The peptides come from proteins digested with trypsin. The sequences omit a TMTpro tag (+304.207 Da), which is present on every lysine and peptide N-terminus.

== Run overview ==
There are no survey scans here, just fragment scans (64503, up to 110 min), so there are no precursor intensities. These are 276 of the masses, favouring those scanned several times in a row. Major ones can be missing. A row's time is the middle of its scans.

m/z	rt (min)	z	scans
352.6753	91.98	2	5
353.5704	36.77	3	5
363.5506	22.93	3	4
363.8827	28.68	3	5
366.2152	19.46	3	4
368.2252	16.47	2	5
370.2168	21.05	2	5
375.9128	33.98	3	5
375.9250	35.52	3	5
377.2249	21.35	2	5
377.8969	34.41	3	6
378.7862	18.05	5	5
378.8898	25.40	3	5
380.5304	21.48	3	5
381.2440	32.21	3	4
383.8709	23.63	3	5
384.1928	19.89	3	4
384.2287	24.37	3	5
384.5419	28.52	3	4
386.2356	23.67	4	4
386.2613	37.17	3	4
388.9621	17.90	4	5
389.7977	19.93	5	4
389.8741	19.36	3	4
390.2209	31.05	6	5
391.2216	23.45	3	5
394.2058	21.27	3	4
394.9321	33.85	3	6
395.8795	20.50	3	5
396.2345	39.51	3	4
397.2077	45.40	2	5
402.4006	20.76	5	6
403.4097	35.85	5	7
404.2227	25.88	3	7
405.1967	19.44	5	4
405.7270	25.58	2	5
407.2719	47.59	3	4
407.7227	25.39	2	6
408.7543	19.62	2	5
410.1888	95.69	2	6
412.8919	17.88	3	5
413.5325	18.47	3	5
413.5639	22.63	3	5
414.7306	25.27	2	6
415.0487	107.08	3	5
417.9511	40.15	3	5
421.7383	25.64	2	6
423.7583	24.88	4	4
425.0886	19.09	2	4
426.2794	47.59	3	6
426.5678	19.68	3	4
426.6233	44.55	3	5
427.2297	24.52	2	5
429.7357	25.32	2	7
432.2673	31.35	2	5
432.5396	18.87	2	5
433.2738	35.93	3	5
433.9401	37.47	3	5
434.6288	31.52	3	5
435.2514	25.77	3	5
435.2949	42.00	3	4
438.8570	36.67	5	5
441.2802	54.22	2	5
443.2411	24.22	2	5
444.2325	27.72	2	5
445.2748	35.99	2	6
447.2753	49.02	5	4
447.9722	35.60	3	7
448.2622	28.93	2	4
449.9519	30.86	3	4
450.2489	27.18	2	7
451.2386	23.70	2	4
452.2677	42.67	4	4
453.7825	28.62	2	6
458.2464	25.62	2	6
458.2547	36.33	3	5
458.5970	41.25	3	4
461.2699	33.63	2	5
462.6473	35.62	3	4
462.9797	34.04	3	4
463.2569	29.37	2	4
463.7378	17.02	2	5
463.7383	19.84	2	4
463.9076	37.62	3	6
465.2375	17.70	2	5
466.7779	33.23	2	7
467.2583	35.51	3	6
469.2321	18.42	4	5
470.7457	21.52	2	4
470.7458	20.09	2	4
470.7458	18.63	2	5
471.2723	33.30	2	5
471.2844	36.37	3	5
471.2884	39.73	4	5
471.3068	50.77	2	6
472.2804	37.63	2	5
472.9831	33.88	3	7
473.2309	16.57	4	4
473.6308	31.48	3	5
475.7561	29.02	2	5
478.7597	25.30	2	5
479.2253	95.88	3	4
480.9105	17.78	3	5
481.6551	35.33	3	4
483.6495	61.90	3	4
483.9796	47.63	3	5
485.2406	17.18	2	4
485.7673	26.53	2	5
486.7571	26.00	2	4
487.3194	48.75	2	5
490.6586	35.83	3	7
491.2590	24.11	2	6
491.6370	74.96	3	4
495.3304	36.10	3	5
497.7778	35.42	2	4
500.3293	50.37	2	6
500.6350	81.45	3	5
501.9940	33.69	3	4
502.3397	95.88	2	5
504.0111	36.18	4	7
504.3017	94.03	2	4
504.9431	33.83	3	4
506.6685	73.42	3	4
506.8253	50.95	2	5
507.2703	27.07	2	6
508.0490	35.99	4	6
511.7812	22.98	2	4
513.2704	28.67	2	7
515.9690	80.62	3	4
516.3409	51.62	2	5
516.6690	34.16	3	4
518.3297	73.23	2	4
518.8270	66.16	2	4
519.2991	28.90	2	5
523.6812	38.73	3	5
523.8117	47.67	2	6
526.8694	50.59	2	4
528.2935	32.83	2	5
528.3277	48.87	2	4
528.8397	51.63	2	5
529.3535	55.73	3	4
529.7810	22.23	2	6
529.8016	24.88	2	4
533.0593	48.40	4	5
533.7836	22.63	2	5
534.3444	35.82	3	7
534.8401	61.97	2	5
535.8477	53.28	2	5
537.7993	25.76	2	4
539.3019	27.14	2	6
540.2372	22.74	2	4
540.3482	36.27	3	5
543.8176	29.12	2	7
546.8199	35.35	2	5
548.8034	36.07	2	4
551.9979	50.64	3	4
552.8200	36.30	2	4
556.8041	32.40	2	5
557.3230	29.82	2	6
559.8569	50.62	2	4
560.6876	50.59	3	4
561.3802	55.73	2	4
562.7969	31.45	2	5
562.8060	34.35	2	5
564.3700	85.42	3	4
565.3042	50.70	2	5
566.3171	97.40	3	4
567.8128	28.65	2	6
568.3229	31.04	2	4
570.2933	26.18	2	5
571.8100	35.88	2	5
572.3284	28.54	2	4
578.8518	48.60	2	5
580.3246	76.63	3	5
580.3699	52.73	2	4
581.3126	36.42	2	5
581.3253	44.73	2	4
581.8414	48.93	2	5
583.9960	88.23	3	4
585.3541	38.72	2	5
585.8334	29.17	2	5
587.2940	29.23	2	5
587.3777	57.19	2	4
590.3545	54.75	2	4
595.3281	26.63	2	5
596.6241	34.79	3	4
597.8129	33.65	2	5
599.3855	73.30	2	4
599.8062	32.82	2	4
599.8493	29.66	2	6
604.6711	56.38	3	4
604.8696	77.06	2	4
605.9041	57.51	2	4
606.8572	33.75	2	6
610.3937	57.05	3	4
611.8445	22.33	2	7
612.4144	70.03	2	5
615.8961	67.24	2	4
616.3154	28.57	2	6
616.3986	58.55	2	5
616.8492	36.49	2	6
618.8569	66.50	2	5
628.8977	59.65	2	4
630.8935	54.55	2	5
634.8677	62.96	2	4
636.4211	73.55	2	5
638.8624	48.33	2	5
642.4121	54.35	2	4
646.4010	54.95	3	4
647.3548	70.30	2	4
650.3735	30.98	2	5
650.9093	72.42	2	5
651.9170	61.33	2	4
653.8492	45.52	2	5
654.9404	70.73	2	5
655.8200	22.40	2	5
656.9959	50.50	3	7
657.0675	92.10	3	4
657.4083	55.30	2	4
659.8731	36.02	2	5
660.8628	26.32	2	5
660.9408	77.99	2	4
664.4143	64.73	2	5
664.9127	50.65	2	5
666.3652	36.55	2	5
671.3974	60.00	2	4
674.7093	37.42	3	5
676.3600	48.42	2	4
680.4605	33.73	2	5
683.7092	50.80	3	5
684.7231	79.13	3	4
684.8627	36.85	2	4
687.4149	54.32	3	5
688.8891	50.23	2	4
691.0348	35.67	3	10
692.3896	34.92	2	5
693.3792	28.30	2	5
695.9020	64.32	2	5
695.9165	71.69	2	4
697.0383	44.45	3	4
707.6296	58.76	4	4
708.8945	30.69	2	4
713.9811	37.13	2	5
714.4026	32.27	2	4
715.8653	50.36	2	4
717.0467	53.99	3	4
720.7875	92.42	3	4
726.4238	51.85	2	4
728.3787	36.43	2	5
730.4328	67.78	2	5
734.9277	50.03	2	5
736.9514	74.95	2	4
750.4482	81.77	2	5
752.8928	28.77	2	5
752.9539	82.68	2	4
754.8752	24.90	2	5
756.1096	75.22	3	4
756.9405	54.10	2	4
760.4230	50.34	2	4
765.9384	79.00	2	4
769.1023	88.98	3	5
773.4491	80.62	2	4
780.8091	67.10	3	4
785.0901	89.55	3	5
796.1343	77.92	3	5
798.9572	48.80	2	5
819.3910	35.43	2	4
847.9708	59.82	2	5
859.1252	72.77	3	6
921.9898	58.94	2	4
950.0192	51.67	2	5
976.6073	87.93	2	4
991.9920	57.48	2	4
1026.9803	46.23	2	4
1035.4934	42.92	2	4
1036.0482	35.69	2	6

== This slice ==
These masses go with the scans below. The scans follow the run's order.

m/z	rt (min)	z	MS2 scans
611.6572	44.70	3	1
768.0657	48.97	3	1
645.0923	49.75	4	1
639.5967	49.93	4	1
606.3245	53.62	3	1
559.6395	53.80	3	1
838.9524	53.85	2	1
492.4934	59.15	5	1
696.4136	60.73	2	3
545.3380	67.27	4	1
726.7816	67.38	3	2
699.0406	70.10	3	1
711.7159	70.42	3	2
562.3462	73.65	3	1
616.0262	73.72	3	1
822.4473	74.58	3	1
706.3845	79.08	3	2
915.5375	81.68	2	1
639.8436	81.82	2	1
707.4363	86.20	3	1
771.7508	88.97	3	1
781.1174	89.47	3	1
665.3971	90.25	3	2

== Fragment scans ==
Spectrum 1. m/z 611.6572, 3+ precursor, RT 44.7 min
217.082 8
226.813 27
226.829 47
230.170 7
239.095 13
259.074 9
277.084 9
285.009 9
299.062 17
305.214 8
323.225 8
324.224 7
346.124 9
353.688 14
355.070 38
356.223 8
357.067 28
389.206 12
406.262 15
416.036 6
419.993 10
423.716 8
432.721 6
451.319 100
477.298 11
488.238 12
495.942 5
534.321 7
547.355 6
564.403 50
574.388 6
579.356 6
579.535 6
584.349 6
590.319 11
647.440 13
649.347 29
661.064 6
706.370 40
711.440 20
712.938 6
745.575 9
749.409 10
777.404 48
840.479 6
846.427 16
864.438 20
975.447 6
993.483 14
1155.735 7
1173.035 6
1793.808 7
Fragment ions: y1 at 451.319 | y2 at 564.403 | b6 at 777.404 | b5 at 706.370 | b4 at 649.347 | y3 at 711.440 | b7 at 864.438 | b7-H2O at 846.427 | b1 at 406.262 | b8 at 993.483 | y3-CH4SO at 647.440 | p-CH4SO^3 at 590.319 | b2 at 477.298 | a6 at 749.409 | EM(ox)-H2O internal at 259.074 | SEE internal at 346.124 | EM(ox) internal at 277.084 | cleaved tag at 305.214 | SE internal at 217.082 | y3^2 at 356.223 | b3 at 534.321 | y3-CH4SO^2 at 324.224 | y4 at 840.479
Peptide matches:
  TAGDGASEEM(ox)LK (confidence 0.99)

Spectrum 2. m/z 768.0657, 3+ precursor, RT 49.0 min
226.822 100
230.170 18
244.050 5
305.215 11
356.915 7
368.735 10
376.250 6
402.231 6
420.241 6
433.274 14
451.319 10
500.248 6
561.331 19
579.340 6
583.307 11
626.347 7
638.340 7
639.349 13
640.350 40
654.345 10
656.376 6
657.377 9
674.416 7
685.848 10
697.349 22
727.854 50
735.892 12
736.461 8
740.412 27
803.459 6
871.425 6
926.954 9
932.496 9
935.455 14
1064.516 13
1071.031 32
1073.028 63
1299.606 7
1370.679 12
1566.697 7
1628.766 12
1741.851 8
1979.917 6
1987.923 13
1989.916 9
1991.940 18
Fragment ions: b2 at 561.331 | y13^2 at 935.455 | b1 at 433.274 | y9 at 1370.679 | y11 at 1628.766 | cleaved tag at 305.215 | y9^2 at 685.848 | y3^2 at 368.735 | y1 at 451.319 | b5 at 932.496 | b3-NH3 at 657.377 | y13-NH3^2 at 926.954 | y12 at 1741.851 | y3 at 736.461 | b3 at 674.416 | b11 at 1566.697 | b4 at 803.459 | y12^2 at 871.425
Peptide matches:
  QQIEEATSD(-h2o)YDREK (confidence 0.25)
  QQIEEATSDYD(-h2o)REK (confidence 0.25)
  QQIEEAT(-h2o)SDYDREK (confidence 0.20)
  QQIEEATS(-h2o)DYDREK (confidence 0.15)

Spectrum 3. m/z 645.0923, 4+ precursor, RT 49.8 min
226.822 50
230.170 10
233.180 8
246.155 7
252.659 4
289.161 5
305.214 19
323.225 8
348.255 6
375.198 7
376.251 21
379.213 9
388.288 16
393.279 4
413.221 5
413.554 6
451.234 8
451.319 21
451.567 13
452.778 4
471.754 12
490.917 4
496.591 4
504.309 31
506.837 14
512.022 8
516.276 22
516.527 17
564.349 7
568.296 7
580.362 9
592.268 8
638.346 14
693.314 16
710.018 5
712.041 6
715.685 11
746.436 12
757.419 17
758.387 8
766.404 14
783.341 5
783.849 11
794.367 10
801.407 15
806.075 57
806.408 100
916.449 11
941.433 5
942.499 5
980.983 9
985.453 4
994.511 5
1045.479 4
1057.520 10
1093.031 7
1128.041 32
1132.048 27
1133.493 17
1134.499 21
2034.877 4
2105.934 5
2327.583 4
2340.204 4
Fragment ions: b2 at 504.309 | y1 at 451.319 | b1 at 376.251 | cleaved tag at 305.214 | y3^2 at 506.837 | b4 at 746.436 | y2 at 580.362 | y11^2 at 980.983 | y9^3 at 568.296 | y4^2 at 564.349 | y13-NH3^2 at 1093.031 | a1 at 348.255
Peptide matches:
  AQIEETSSDYDKEK with a sodium ion in place of a proton (+21.982 Da); the site is not settled (confidence 0.90)

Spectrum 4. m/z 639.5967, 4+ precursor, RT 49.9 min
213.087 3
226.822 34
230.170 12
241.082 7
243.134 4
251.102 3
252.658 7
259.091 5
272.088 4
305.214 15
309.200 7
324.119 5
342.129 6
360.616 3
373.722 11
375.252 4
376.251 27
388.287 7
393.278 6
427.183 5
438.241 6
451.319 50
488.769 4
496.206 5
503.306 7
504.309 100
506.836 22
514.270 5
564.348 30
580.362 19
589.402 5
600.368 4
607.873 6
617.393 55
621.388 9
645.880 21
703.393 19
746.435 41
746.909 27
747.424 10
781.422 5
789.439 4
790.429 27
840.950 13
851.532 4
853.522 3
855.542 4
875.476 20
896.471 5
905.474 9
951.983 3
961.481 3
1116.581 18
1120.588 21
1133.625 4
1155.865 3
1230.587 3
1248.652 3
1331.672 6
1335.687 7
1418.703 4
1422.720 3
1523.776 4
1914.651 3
Against scan 3, this peptide measures about 21.98 Da lighter. Shared peaks include that scan's b1, b2, b4, y1, y2, y3^2 and y4^2.
Fragment ions: b2 at 504.309 | b3 at 617.393 | y1 at 451.319 | b4 at 746.435 | y4^2 at 564.348 | y8^2 at 790.429 | b1 at 376.251 | y7^2 at 746.909 | y3^2 at 506.836 | y5^2 at 645.880 | b5 at 875.476 | y6^2 at 703.393 | y2 at 580.362 | cleaved tag at 305.214 | y9^2 at 840.950 | y10^2 at 905.474 | EE-H2O internal at 241.082 | a3 at 589.402 | EE internal at 259.091 | y8-H2O^2 at 781.422 | y10-H2O^2 at 896.471 | b3-NH3 at 600.368 | IE internal at 243.134 | y11-NH3^2 at 961.481
Peptide matches:
  AQIEETSSDYDKEK (confidence 0.99)

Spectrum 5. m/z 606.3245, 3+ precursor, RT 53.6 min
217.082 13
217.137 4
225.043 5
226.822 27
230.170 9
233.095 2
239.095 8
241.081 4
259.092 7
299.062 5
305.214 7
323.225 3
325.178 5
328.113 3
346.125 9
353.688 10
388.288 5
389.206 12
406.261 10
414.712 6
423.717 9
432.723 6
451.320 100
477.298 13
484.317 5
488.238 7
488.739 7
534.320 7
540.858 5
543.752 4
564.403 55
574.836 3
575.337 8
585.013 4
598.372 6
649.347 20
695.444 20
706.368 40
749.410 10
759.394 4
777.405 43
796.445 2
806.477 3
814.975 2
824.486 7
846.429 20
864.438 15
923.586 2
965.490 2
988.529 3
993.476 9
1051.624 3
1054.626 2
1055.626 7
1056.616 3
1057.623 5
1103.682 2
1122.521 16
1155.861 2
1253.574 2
Relative to scan 1, the neutral mass is about 16.00 Da lighter. The peaks in common include scan 1's b3, b4, b5, b6, b7, b8, y1 and y2. Shifted by that mass: scan 1's y3 to 695.444, y4 to 824.486.
Fragment ions: y1 at 451.320 | y2 at 564.403 | b6 at 777.405 | b5 at 706.368 | y3 at 695.444 | b7-H2O at 846.429 | b4 at 649.347 | b9 at 1122.521 | b7 at 864.438 | b2 at 477.298 | SE internal at 217.082 | b1 at 406.261 | a6 at 749.410 | SEE internal at 346.125 | b8 at 993.476 | cleaved tag at 305.214 | EE internal at 259.092 | y4 at 824.486 | b3 at 534.320 | EE-H2O internal at 241.081 | b6-H2O at 759.394 | SEE-H2O internal at 328.113 | y4-H2O at 806.477 | a8 at 965.490
Peptide matches:
  TAGDGASEEMLK (confidence 0.99)

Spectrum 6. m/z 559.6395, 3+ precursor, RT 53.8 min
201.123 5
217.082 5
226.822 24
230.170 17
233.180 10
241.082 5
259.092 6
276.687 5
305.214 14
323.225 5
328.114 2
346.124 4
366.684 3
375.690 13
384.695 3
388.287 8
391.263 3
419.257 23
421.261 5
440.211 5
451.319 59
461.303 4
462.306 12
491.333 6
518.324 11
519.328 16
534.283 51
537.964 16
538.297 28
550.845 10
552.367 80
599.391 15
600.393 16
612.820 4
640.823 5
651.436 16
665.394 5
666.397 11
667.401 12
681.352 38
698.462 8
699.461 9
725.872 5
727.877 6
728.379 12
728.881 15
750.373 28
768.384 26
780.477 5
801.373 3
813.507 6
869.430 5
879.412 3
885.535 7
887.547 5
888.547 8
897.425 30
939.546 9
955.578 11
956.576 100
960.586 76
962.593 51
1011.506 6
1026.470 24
Fragment ions: y2 at 552.367 | y1 at 451.319 | b3 at 534.283 | b4 at 681.352 | b6 at 897.425 | b5-H2O at 750.373 | b5 at 768.384 | b7 at 1026.470 | b2 at 419.257 | y3 at 651.436 | cleaved tag at 305.214 | y4 at 780.477 | a6 at 869.430 | y2^2 at 276.687 | SEE internal at 346.124 | b6-H2O at 879.412 | a2 at 391.263 | SEE-H2O internal at 328.114
Peptide matches:
  GGDFSEEVTK (confidence 0.99)

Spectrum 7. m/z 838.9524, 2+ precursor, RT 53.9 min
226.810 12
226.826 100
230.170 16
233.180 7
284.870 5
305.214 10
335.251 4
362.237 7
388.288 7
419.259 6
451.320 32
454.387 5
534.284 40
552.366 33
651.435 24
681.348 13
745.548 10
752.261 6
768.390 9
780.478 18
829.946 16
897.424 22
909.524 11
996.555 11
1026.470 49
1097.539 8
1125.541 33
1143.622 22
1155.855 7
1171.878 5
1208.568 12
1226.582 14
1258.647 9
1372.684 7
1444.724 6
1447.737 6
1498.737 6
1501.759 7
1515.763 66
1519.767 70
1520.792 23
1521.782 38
The same neutral mass as scan 6, in a different charge state and at about the same time. The peaks in common include scan 6's b4, b5, b6, b7, y1, y2, y3 and y4.
Fragment ions: b7 at 1026.470 | b3 at 534.284 | b8 at 1125.541 | y2 at 552.366 | y1 at 451.320 | y3 at 651.435 | y7 at 1143.622 | b6 at 897.424 | y4 at 780.478 | p-H2O^2 at 829.946 | b9 at 1226.582 | b4 at 681.348 | b9-H2O at 1208.568 | y5 at 909.524 | y6 at 996.555 | cleaved tag at 305.214 | b5 at 768.390 | y8 at 1258.647 | a8 at 1097.539 | b1 at 362.237 | b2 at 419.259
Peptide matches:
  GGDFSEEVTK (confidence 0.99)

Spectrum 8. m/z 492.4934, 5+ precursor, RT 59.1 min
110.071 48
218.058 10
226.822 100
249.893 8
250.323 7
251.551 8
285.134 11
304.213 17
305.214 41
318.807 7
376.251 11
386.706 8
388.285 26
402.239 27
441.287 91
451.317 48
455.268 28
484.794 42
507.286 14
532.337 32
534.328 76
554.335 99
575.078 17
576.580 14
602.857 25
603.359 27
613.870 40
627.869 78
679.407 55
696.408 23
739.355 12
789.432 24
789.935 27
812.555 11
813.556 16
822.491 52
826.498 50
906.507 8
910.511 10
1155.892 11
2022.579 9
Fragment ions: b5^2 at 554.335 | b3^2 at 441.287 | b6^2 at 627.869 | y6^2 at 534.328 | imm. H at 110.071 | y1 at 451.317 | y5^2 at 484.794 | cleaved tag at 305.214 | y7^2 iso1 at 603.359 | y7^3 at 402.239 | y10^2 iso1 at 789.935 | y7^2 at 602.857 | y10^2 at 789.432 | y2^2 at 304.213 | FH internal at 285.134
Peptide matches:
  SGKPEFHVVFDRK (confidence 0.99)

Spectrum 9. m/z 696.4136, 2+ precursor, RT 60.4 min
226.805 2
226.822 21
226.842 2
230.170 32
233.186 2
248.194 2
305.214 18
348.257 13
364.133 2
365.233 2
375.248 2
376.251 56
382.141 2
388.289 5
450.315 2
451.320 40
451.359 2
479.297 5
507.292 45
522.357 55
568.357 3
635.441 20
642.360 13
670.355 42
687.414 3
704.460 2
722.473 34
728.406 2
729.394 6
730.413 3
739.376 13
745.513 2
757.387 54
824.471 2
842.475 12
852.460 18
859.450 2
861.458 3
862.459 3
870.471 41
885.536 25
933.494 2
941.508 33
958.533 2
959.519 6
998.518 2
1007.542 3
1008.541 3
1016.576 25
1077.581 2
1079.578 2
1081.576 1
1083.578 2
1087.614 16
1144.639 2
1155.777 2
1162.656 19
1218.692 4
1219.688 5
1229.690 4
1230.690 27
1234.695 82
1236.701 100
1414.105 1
Fragment ions: b1 at 376.251 | y2 at 522.357 | b4 at 757.387 | b2 at 507.292 | b3 at 670.355 | b5 at 870.471 | y1 at 451.320 | y4 at 722.473 | b6 at 941.508 | y5 at 885.536 | y6 at 1016.576 | y3 at 635.441 | b5-H2O at 852.460 | cleaved tag at 305.214 | b4-H2O at 739.376 | a1 at 348.257 | a3 at 642.360 | a5 at 842.475 | a4 at 729.394 | a2 at 479.297 | p-H2O^2 at 687.414 | MYS-H2O internal at 364.133 | y4-H2O at 704.460 | MYS internal at 382.141
Peptide matches:
  AMYSIAK (confidence 0.99)

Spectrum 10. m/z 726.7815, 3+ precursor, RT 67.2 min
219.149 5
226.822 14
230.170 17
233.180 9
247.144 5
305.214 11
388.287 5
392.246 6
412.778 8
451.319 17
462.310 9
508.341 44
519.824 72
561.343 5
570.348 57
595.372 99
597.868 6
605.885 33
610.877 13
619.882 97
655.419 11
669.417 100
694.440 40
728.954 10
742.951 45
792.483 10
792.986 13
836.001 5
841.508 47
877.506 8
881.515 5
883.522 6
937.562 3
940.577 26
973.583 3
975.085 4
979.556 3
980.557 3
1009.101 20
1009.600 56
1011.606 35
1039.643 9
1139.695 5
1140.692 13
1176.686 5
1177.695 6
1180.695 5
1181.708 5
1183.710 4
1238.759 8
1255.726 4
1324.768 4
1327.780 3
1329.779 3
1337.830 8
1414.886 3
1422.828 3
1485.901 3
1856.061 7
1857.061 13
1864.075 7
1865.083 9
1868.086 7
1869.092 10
Fragment ions: b7^2 at 669.417 | y3 at 595.372 | b6^2 at 619.882 | b4^2 at 519.824 | b5^2 at 570.348 | y5 at 841.508 | b8^2 at 742.951 | y2 at 508.341 | y4 at 694.440 | y6 at 940.577 | y1 at 451.319 | b6-H2O^2 at 610.877 | b9^2 iso1 at 792.986 | y8 at 1140.692 | cleaved tag at 305.214 | b9^2 at 792.483 | y7 at 1039.643 | b3^2 at 462.310 | b6 at 1238.759 | b2^2 at 412.778 | b7 at 1337.830 | b1 at 392.246 | b5-H2O^2 at 561.343 | b10^2 at 836.001 | VF-CO internal at 219.149 | b5 at 1139.695 | VF internal at 247.144 | y9 at 1255.726
Peptide matches:
  SKVDTVVFVSGK (confidence 0.99)

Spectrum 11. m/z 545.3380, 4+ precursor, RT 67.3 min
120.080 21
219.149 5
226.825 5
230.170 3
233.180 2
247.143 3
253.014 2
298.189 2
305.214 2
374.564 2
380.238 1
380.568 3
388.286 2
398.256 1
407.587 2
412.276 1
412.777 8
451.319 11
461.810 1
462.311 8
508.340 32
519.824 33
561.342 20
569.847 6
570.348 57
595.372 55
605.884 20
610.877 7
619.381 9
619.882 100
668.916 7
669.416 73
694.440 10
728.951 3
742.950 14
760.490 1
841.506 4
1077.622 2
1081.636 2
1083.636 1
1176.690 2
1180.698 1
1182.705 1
Same neutral mass as scan 10, in a different charge state and at about the same time. The peaks in common include scan 10's b6^2, b7^2, b8^2, y1, y2, y3, y4 and y5.
Fragment ions: b6^2 at 619.882 | b7^2 at 669.416 | b5^2 at 570.348 | y3 at 595.372 | b4^2 at 519.824 | y2 at 508.340 | imm. F at 120.080 | b5-H2O^2 at 561.342 | b8^2 at 742.950 | y1 at 451.319 | y4 at 694.440 | b3^2 at 462.311 | b2^2 at 412.777 | b6-H2O^2 at 610.877 | VF-CO internal at 219.149 | y5 at 841.506 | VF internal at 247.143 | y3^2 at 298.189 | cleaved tag at 305.214
Peptide matches:
  SKVDTVVFVSGK (confidence 0.99)

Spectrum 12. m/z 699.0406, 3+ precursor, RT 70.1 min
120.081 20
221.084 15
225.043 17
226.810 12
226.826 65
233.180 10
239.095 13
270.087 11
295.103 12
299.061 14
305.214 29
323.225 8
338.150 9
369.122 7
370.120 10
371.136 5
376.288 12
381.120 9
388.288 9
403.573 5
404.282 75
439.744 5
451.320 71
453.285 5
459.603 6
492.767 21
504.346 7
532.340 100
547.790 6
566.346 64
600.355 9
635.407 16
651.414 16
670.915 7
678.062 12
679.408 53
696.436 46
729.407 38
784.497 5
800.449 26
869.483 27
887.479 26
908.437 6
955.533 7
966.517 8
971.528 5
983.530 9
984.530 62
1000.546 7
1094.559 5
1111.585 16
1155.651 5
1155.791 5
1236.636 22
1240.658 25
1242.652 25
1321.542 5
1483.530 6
Fragment ions: b2 at 532.340 | b1 at 404.282 | y1 at 451.320 | y2 at 566.346 | y6 at 984.530 | b3 at 679.408 | y3 at 729.407 | cleaved tag at 305.214 | b4 at 869.483 | y4 at 800.449 | y5 at 887.479 | y6^2 at 492.767 | imm. F at 120.081 | b6 at 1111.585 | a3 at 651.414 | a1 at 376.288 | b5 at 983.530 | FW(kyn) internal at 338.150 | a5 at 955.533 | a2 at 504.346 | y7-H2O^2 at 547.790 | b6-NH3 at 1094.559
Peptide matches:
  VQFW(kyn)NQPSAYDK (confidence 0.90)

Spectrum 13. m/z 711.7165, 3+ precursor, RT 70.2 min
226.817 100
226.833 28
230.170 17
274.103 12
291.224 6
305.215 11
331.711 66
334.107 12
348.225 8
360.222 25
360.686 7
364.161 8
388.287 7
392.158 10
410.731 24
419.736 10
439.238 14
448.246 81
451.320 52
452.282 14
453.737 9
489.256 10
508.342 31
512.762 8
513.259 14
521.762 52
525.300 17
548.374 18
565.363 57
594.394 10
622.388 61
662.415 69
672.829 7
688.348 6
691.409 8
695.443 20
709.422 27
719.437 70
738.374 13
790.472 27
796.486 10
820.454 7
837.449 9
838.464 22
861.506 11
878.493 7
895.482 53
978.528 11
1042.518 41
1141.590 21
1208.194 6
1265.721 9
Fragment ions: y5 at 719.437 | y4 at 662.415 | y4^2 at 331.711 | b3 at 622.388 | y3 at 565.363 | b6 at 895.482 | y1 at 451.320 | b7 at 1042.518 | y2 at 508.342 | y6 at 790.472 | b4 at 709.422 | y5^2 at 360.222 | b5 at 838.464 | b8 at 1141.590 | b1 at 452.282 | SEG internal at 274.103 | EGM(ox) internal at 334.107 | y7 at 861.506 | b7-CH4SO at 978.528 | cleaved tag at 305.215 | a3 at 594.394 | b4-H2O at 691.409 | b5-H2O at 820.454
Peptide matches:
  FGISEGM(ox)VMAAGPGGK (confidence 0.99)

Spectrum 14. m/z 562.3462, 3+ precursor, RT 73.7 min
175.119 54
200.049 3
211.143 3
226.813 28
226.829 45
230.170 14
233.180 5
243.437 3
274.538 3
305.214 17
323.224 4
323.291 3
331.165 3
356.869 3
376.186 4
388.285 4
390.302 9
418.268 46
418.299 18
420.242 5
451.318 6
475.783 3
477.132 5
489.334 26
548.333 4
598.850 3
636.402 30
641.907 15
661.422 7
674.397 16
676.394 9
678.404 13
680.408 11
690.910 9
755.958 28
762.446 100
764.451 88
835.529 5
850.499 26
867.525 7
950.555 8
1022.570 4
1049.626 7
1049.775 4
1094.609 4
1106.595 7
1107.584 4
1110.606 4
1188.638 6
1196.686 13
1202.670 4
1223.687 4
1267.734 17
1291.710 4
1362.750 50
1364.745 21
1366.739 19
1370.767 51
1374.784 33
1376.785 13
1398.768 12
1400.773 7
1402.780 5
Fragment ions: y1 at 175.119 | y4^2 at 418.268 | b3 at 636.402 | b8^2 at 755.958 | b2 at 489.334 | b5 at 850.499 | b1 at 418.299 | cleaved tag at 305.214 | y8 at 1267.734 | b6^2 at 641.907 | y7 at 1196.686 | a1 at 390.302 | y5 at 950.555 | N(deam)KL internal at 661.422 | y6 at 1049.626 | y4 at 835.529 | y7^2 at 598.850 | y5^2 at 475.783
Peptide matches:
  LAFVN(deam)KLDR (confidence 0.99)

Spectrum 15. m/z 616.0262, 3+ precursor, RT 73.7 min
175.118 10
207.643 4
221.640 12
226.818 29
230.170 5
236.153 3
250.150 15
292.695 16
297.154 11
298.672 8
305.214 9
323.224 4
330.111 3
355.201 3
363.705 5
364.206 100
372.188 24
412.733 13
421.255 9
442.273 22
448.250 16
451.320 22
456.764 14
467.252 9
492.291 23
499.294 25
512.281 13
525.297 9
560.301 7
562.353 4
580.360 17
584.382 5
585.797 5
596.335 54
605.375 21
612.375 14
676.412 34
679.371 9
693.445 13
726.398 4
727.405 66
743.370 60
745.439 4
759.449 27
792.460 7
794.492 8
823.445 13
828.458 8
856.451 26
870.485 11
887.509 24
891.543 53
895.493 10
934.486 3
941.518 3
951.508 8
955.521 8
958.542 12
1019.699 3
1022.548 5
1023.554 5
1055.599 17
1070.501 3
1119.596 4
Fragment ions: b4 at 743.370 | b3 at 596.335 | y5 at 891.543 | y3-NH3 at 676.412 | b5 at 856.451 | y1 at 451.320 | y2 at 580.360 | y3 at 693.445 | b2 at 525.297 | cleaved tag at 305.214 | b4-CH4SO at 679.371 | b6 at 955.521 | a5 at 828.458 | y4 at 794.492 | b5-CH4SO at 792.460 | y2-H2O at 562.353
Peptide matches:
  GYAM(ox)IVPTLEK (confidence 0.99)
Apparently also in the isolation window: HGLDPAQM(ox)ALAFVR, charge 3, m/z 616.00; its peaks: y1 at 175.118 | y3 at 421.255 | y4 at 492.291 | b2 at 499.294 | y5 at 605.375 | b3 at 612.375 | b4 at 727.405 | y7 at 823.445 | b6 at 895.493 | y8 at 951.508 | y9 at 1022.548 | b7 at 1023.554 | y10 at 1119.596

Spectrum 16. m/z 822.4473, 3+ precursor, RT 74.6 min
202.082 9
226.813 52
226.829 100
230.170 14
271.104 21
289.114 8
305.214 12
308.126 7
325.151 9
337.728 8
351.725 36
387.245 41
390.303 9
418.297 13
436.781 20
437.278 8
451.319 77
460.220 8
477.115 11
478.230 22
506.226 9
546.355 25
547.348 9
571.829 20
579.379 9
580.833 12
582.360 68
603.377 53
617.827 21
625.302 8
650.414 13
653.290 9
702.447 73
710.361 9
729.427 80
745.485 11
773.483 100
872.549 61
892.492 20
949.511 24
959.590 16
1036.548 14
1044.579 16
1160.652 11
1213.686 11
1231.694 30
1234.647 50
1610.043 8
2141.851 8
Fragment ions: b5 at 773.483 | y3 at 729.427 | y1 at 451.319 | b4 at 702.447 | y2 at 582.360 | b6 at 872.549 | b3 at 603.377 | y8 at 1234.647 | b10 at 1231.694 | b2 at 546.355 | y5 at 949.511 | SNS-H2O internal at 271.104 | y8^2 at 617.827 | y4 at 892.492 | b7 at 959.590 | y6 at 1036.548 | b1 at 418.297 | cleaved tag at 305.214 | b10-H2O at 1213.686 | a5 at 745.485 | b9 at 1160.652 | SN internal at 202.082 | PTSGY internal at 506.226 | a1 at 390.303 | PTSGYF internal at 653.290 | SNS internal at 289.114 | SGY internal at 308.126
Peptide matches:
  IQGVAVSNSAPTSGYFMK (confidence 0.99)

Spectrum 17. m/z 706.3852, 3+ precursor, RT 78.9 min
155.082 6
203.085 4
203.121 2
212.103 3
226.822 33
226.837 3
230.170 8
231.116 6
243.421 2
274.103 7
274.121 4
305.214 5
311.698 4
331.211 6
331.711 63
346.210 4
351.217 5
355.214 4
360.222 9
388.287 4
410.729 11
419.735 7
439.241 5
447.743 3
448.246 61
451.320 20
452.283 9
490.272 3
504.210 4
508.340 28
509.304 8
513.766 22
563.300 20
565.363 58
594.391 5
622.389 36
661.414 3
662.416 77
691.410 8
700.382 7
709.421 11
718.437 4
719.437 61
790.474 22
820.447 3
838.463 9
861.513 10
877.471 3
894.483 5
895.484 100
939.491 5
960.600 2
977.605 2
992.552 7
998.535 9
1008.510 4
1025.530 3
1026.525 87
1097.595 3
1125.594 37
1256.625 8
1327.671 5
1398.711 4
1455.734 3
Against scan 13, this peptide measures about 15.99 Da lighter. The peaks in common include that scan's y2, y3, y4, y4^2, y5, y5^2, y6 and y7. Moved by the same mass: scan 13's b7 to 1026.525, b8 to 1125.594.
Fragment ions: b6 at 895.484 | b7 at 1026.525 | y4 at 662.416 | y4^2 at 331.711 | y5 at 719.437 | y3 at 565.363 | b8 at 1125.594 | b3 at 622.389 | y2 at 508.340 | y6 at 790.474 | y1 at 451.320 | b4 at 709.421 | y7 at 861.513 | y5^2 at 360.222 | b5 at 838.463 | b1 at 452.283 | a7 at 998.535 | b9 at 1256.625 | b4-H2O at 691.410 | b2 at 509.304 | y8 at 992.552 | SEG internal at 274.103 | p-H2O^3 at 700.382 | GP internal at 155.082 | MV internal at 231.116 | a3 at 594.391 | cleaved tag at 305.214 | b10 at 1327.671 | MA internal at 203.085 | b11 at 1398.711 | b7-H2O at 1008.510 | MAA internal at 274.121 | b12 at 1455.734 | b5-H2O at 820.447 | a8 at 1097.595 | b6-H2O at 877.471 | GPG internal at 212.103 | MV-CO internal at 203.121
Peptide matches:
  FGISEGMVMAAGPGGK (confidence 0.99)

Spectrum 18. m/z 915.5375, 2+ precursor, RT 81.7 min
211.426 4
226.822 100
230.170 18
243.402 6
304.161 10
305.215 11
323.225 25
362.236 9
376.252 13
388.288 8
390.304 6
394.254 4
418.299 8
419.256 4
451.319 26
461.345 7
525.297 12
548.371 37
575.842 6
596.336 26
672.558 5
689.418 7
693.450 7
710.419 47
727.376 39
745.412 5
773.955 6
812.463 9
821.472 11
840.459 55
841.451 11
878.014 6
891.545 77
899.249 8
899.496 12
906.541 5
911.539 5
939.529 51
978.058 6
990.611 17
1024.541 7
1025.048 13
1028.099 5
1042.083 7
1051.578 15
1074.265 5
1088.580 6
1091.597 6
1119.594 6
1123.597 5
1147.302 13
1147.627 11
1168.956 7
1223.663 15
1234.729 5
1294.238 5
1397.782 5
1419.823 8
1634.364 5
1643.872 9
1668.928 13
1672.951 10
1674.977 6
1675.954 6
Against scan 15, this peptide measures about 16.00 Da lighter. The peaks in common include that scan's b2, b3, y1, y3 and y5. Shifted by that mass: scan 15's b4 to 727.376, b5 to 840.459, b6 to 939.529.
Fragment ions: y5 at 891.545 | b5 at 840.459 | b6 at 939.529 | b4 at 727.376 | b3 at 596.336 | y1 at 451.319 | y6 at 990.611 | b2 at 525.297 | cleaved tag at 305.215 | a5 at 812.463 | b1 at 362.236 | y3 at 693.450 | y8 at 1234.729 | a6 at 911.539
Peptide matches:
  GYAMIVPTLEK (confidence 0.99)

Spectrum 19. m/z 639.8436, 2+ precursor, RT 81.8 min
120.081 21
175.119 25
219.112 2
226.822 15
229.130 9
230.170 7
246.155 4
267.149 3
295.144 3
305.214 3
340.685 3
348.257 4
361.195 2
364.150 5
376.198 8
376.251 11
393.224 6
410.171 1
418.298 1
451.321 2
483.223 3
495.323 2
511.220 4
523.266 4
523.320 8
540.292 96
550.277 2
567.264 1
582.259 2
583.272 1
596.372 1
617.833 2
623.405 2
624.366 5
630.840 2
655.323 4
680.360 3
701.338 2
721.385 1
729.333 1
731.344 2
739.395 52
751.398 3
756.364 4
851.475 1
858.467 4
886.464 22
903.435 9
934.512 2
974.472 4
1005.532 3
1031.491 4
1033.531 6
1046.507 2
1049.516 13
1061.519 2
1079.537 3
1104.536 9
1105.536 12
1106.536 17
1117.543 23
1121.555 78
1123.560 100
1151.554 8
Fragment ions: y4 at 540.292 | b4 at 739.395 | y1 at 175.119 | b5 at 886.464 | imm. F at 120.081 | b1 at 376.251 | y7 at 903.435 | y2-NH3 at 229.130 | b2 at 523.320 | y3-NH3 at 376.198 | b6 at 1033.531 | y3 at 393.224 | FTD internal at 364.150 | b3 at 624.366 | y2 at 246.155 | y4-NH3 at 523.266 | y6 at 756.364 | a5 at 858.467 | a1 at 348.257 | y5 at 655.323 | FTDF internal at 511.220 | cleaved tag at 305.214 | a6 at 1005.532 | FF-CO internal at 267.149 | FF internal at 295.144 | FA internal at 219.112 | p-H2O^2 at 630.840 | a2 at 495.323 | DFF internal at 410.171 | b4-H2O at 721.385 | a3 at 596.372
Peptide matches:
  AFTDFFAR (confidence 0.99)

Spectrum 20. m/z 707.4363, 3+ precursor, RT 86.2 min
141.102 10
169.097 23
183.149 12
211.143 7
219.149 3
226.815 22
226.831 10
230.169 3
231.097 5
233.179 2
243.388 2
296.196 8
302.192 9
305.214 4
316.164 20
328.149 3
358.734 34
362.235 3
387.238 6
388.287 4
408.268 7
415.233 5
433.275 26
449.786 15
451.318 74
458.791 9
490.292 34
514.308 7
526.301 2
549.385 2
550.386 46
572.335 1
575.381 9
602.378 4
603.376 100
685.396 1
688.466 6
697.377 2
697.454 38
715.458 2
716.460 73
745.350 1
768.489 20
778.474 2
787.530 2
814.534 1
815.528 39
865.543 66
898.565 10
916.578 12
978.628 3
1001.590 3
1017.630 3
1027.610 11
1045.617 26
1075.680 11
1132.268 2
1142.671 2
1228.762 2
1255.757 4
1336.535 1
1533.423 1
Fragment ions: b3 at 603.376 | y1 at 451.318 | b4 at 716.460 | y5 at 865.543 | y2 at 550.386 | b5 at 815.528 | y3 at 697.454 | b2 at 490.292 | b7 at 1045.617 | y5^2 at 433.275 | PA internal at 169.097 | y4 at 768.489 | PAF internal at 316.164 | PL-CO internal at 183.149 | b6 at 916.578 | y7 at 1075.680 | b7-H2O at 1027.610 | b6-H2O at 898.565 | PA-CO internal at 141.102 | a3 at 575.381 | PL internal at 211.143 | a4 at 688.466 | PAFV internal at 415.233 | TE internal at 231.097 | b9 at 1255.757 | cleaved tag at 305.214 | TEP internal at 328.149 | b1 at 362.235 | y6 at 978.628 | a7 at 1017.630 | b8 at 1142.671 | a5 at 787.530 | PLPAF internal at 526.301
Peptide matches:
  GQILVTEPLPAFVK (confidence 0.99)

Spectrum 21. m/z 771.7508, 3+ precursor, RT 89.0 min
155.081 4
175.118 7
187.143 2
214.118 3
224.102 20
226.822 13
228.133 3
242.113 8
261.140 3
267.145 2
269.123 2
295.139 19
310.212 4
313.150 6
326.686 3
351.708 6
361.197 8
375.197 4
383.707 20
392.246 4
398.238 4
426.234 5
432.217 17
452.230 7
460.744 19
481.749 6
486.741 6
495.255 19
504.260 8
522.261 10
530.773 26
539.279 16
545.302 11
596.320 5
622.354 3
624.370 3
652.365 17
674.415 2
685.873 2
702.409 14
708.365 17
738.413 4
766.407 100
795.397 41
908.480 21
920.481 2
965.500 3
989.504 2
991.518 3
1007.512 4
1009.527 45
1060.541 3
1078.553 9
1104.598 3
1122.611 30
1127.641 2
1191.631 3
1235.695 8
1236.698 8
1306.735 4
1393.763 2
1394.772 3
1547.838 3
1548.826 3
Fragment ions: b4 at 766.407 | y9 at 1009.527 | y7 at 795.397 | y10 at 1122.611 | y8 at 908.480 | PGS-H2O internal at 224.102 | b3 at 652.365 | y4 at 432.217 | y6 at 708.365 | b2 at 539.279 | b4-CH4SO at 702.409 | y5 at 545.302 | b8 at 1078.553 | y11 iso1 at 1236.698 | y11 at 1235.695 | PGS internal at 242.113 | y1 at 175.118 | PGSA internal at 313.150 | PGSAL internal at 426.234 | a4 at 738.413 | b1 at 392.246 | PG internal at 155.081 | y3 at 375.197 | y12 at 1306.735 | b7 at 1007.512 | a3 at 624.370 | y15 at 1547.838 | b9 at 1191.631 | y10-H2O at 1104.598 | y9-H2O at 991.518 | LN internal at 228.133 | b8-H2O at 1060.541 | y13 iso1 at 1394.772 | y13 at 1393.763 | b7-H2O at 989.504 | NPG internal at 269.123 | b6 at 920.481 | b9-CH4SO at 1127.641
Peptide matches:
  SM(ox)LNPGSALLTLSYLGAER (confidence 0.99)

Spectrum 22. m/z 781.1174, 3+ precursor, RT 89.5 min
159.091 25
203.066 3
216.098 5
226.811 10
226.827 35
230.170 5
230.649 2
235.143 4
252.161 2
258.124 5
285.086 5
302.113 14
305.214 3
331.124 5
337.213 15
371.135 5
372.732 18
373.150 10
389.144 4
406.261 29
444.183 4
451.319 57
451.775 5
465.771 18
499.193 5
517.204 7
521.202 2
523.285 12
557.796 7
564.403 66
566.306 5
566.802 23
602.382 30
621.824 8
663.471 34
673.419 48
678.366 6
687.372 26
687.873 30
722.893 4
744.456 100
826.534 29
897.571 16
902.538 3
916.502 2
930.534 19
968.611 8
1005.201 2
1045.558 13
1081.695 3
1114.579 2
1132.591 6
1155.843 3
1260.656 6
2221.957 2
Fragment ions: b5 at 744.456 | y2 at 564.403 | y1 at 451.319 | b4 at 673.419 | y3 at 663.471 | b3 at 602.382 | y4 at 826.534 | b1 at 406.261 | imm. W at 159.091 | b6 at 930.534 | y5 at 897.571 | WD internal at 302.113 | b7 at 1045.558 | AWD internal at 373.150 | y6 at 968.611 | WDSQ internal at 517.204 | b9 at 1260.656 | b8 at 1132.591 | DSQ internal at 331.124 | AW internal at 258.124 | WDS-H2O internal at 371.135 | SQ internal at 216.098 | AAWD internal at 444.183 | WDS internal at 389.144 | DS internal at 203.066 | a6 at 902.538 | cleaved tag at 305.214 | y7 at 1081.695 | b8-H2O at 1114.579
Peptide matches:
  TPVAAWDSQLAAYVLK (confidence 0.99)

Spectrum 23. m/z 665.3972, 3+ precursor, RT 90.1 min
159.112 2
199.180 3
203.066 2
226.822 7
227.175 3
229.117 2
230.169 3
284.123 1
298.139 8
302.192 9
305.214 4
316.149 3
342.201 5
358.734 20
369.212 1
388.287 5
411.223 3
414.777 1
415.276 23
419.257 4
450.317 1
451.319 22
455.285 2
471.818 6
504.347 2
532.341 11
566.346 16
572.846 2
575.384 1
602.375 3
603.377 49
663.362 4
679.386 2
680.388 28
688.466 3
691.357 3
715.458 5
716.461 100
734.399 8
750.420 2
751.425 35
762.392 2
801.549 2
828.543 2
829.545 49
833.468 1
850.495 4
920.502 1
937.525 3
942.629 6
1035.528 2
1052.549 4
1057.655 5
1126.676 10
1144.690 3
Fragment ions: b4 at 716.461 | b5 at 829.545 | b3 at 603.377 | y4 at 751.425 | y3 at 680.388 | y1 at 451.319 | y2 at 566.346 | b2 at 532.341 | b8-H2O at 1126.676 | LDS-H2O internal at 298.139 | y4-NH3 at 734.399 | b6 at 942.629 | LLD internal at 342.201 | b7 at 1057.655 | cleaved tag at 305.214 | y3-NH3 at 663.362 | y7 at 1052.549 | b1 at 419.257 | y5 at 850.495 | LL internal at 227.175 | y6 at 937.525 | a4 at 688.466 | LDS internal at 316.149 | b8 at 1144.690 | LL-CO internal at 199.180 | LD internal at 229.117 | a5 at 801.549 | LLLD internal at 455.285 | y7-NH3 at 1035.528 | DS internal at 203.066 | a2 at 504.347 | a3 at 575.384 | y5-NH3 at 833.468 | y6-NH3 at 920.502
Peptide matches:
  NLALLLDSVANDK (confidence 0.99)

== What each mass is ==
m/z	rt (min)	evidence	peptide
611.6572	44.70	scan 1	TAGDGASEEM(ox)LK
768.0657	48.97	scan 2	QQIEEATSD(-h2o)YDREK (site uncertain)
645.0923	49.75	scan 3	AQIEETSSDYDKEK + a sodium ion in place of a proton (+21.982 Da) (site open)
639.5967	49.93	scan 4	AQIEETSSDYDKEK
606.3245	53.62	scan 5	TAGDGASEEMLK
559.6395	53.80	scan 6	GGDFSEEVTK
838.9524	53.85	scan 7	GGDFSEEVTK
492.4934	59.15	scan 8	SGKPEFHVVFDRK
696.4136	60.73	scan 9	AMYSIAK
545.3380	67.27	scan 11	SKVDTVVFVSGK
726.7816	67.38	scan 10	SKVDTVVFVSGK
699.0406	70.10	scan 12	VQFW(kyn)NQPSAYDK
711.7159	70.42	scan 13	FGISEGM(ox)VMAAGPGGK
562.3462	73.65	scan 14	LAFVN(deam)KLDR
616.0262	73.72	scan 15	GYAM(ox)IVPTLEK
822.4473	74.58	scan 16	IQGVAVSNSAPTSGYFMK
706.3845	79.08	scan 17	FGISEGMVMAAGPGGK
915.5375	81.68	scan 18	GYAMIVPTLEK
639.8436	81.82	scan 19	AFTDFFAR
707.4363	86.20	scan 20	GQILVTEPLPAFVK
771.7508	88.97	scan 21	SM(ox)LNPGSALLTLSYLGAER
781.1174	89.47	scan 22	TPVAAWDSQLAAYVLK
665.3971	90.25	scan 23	NLALLLDSVANDK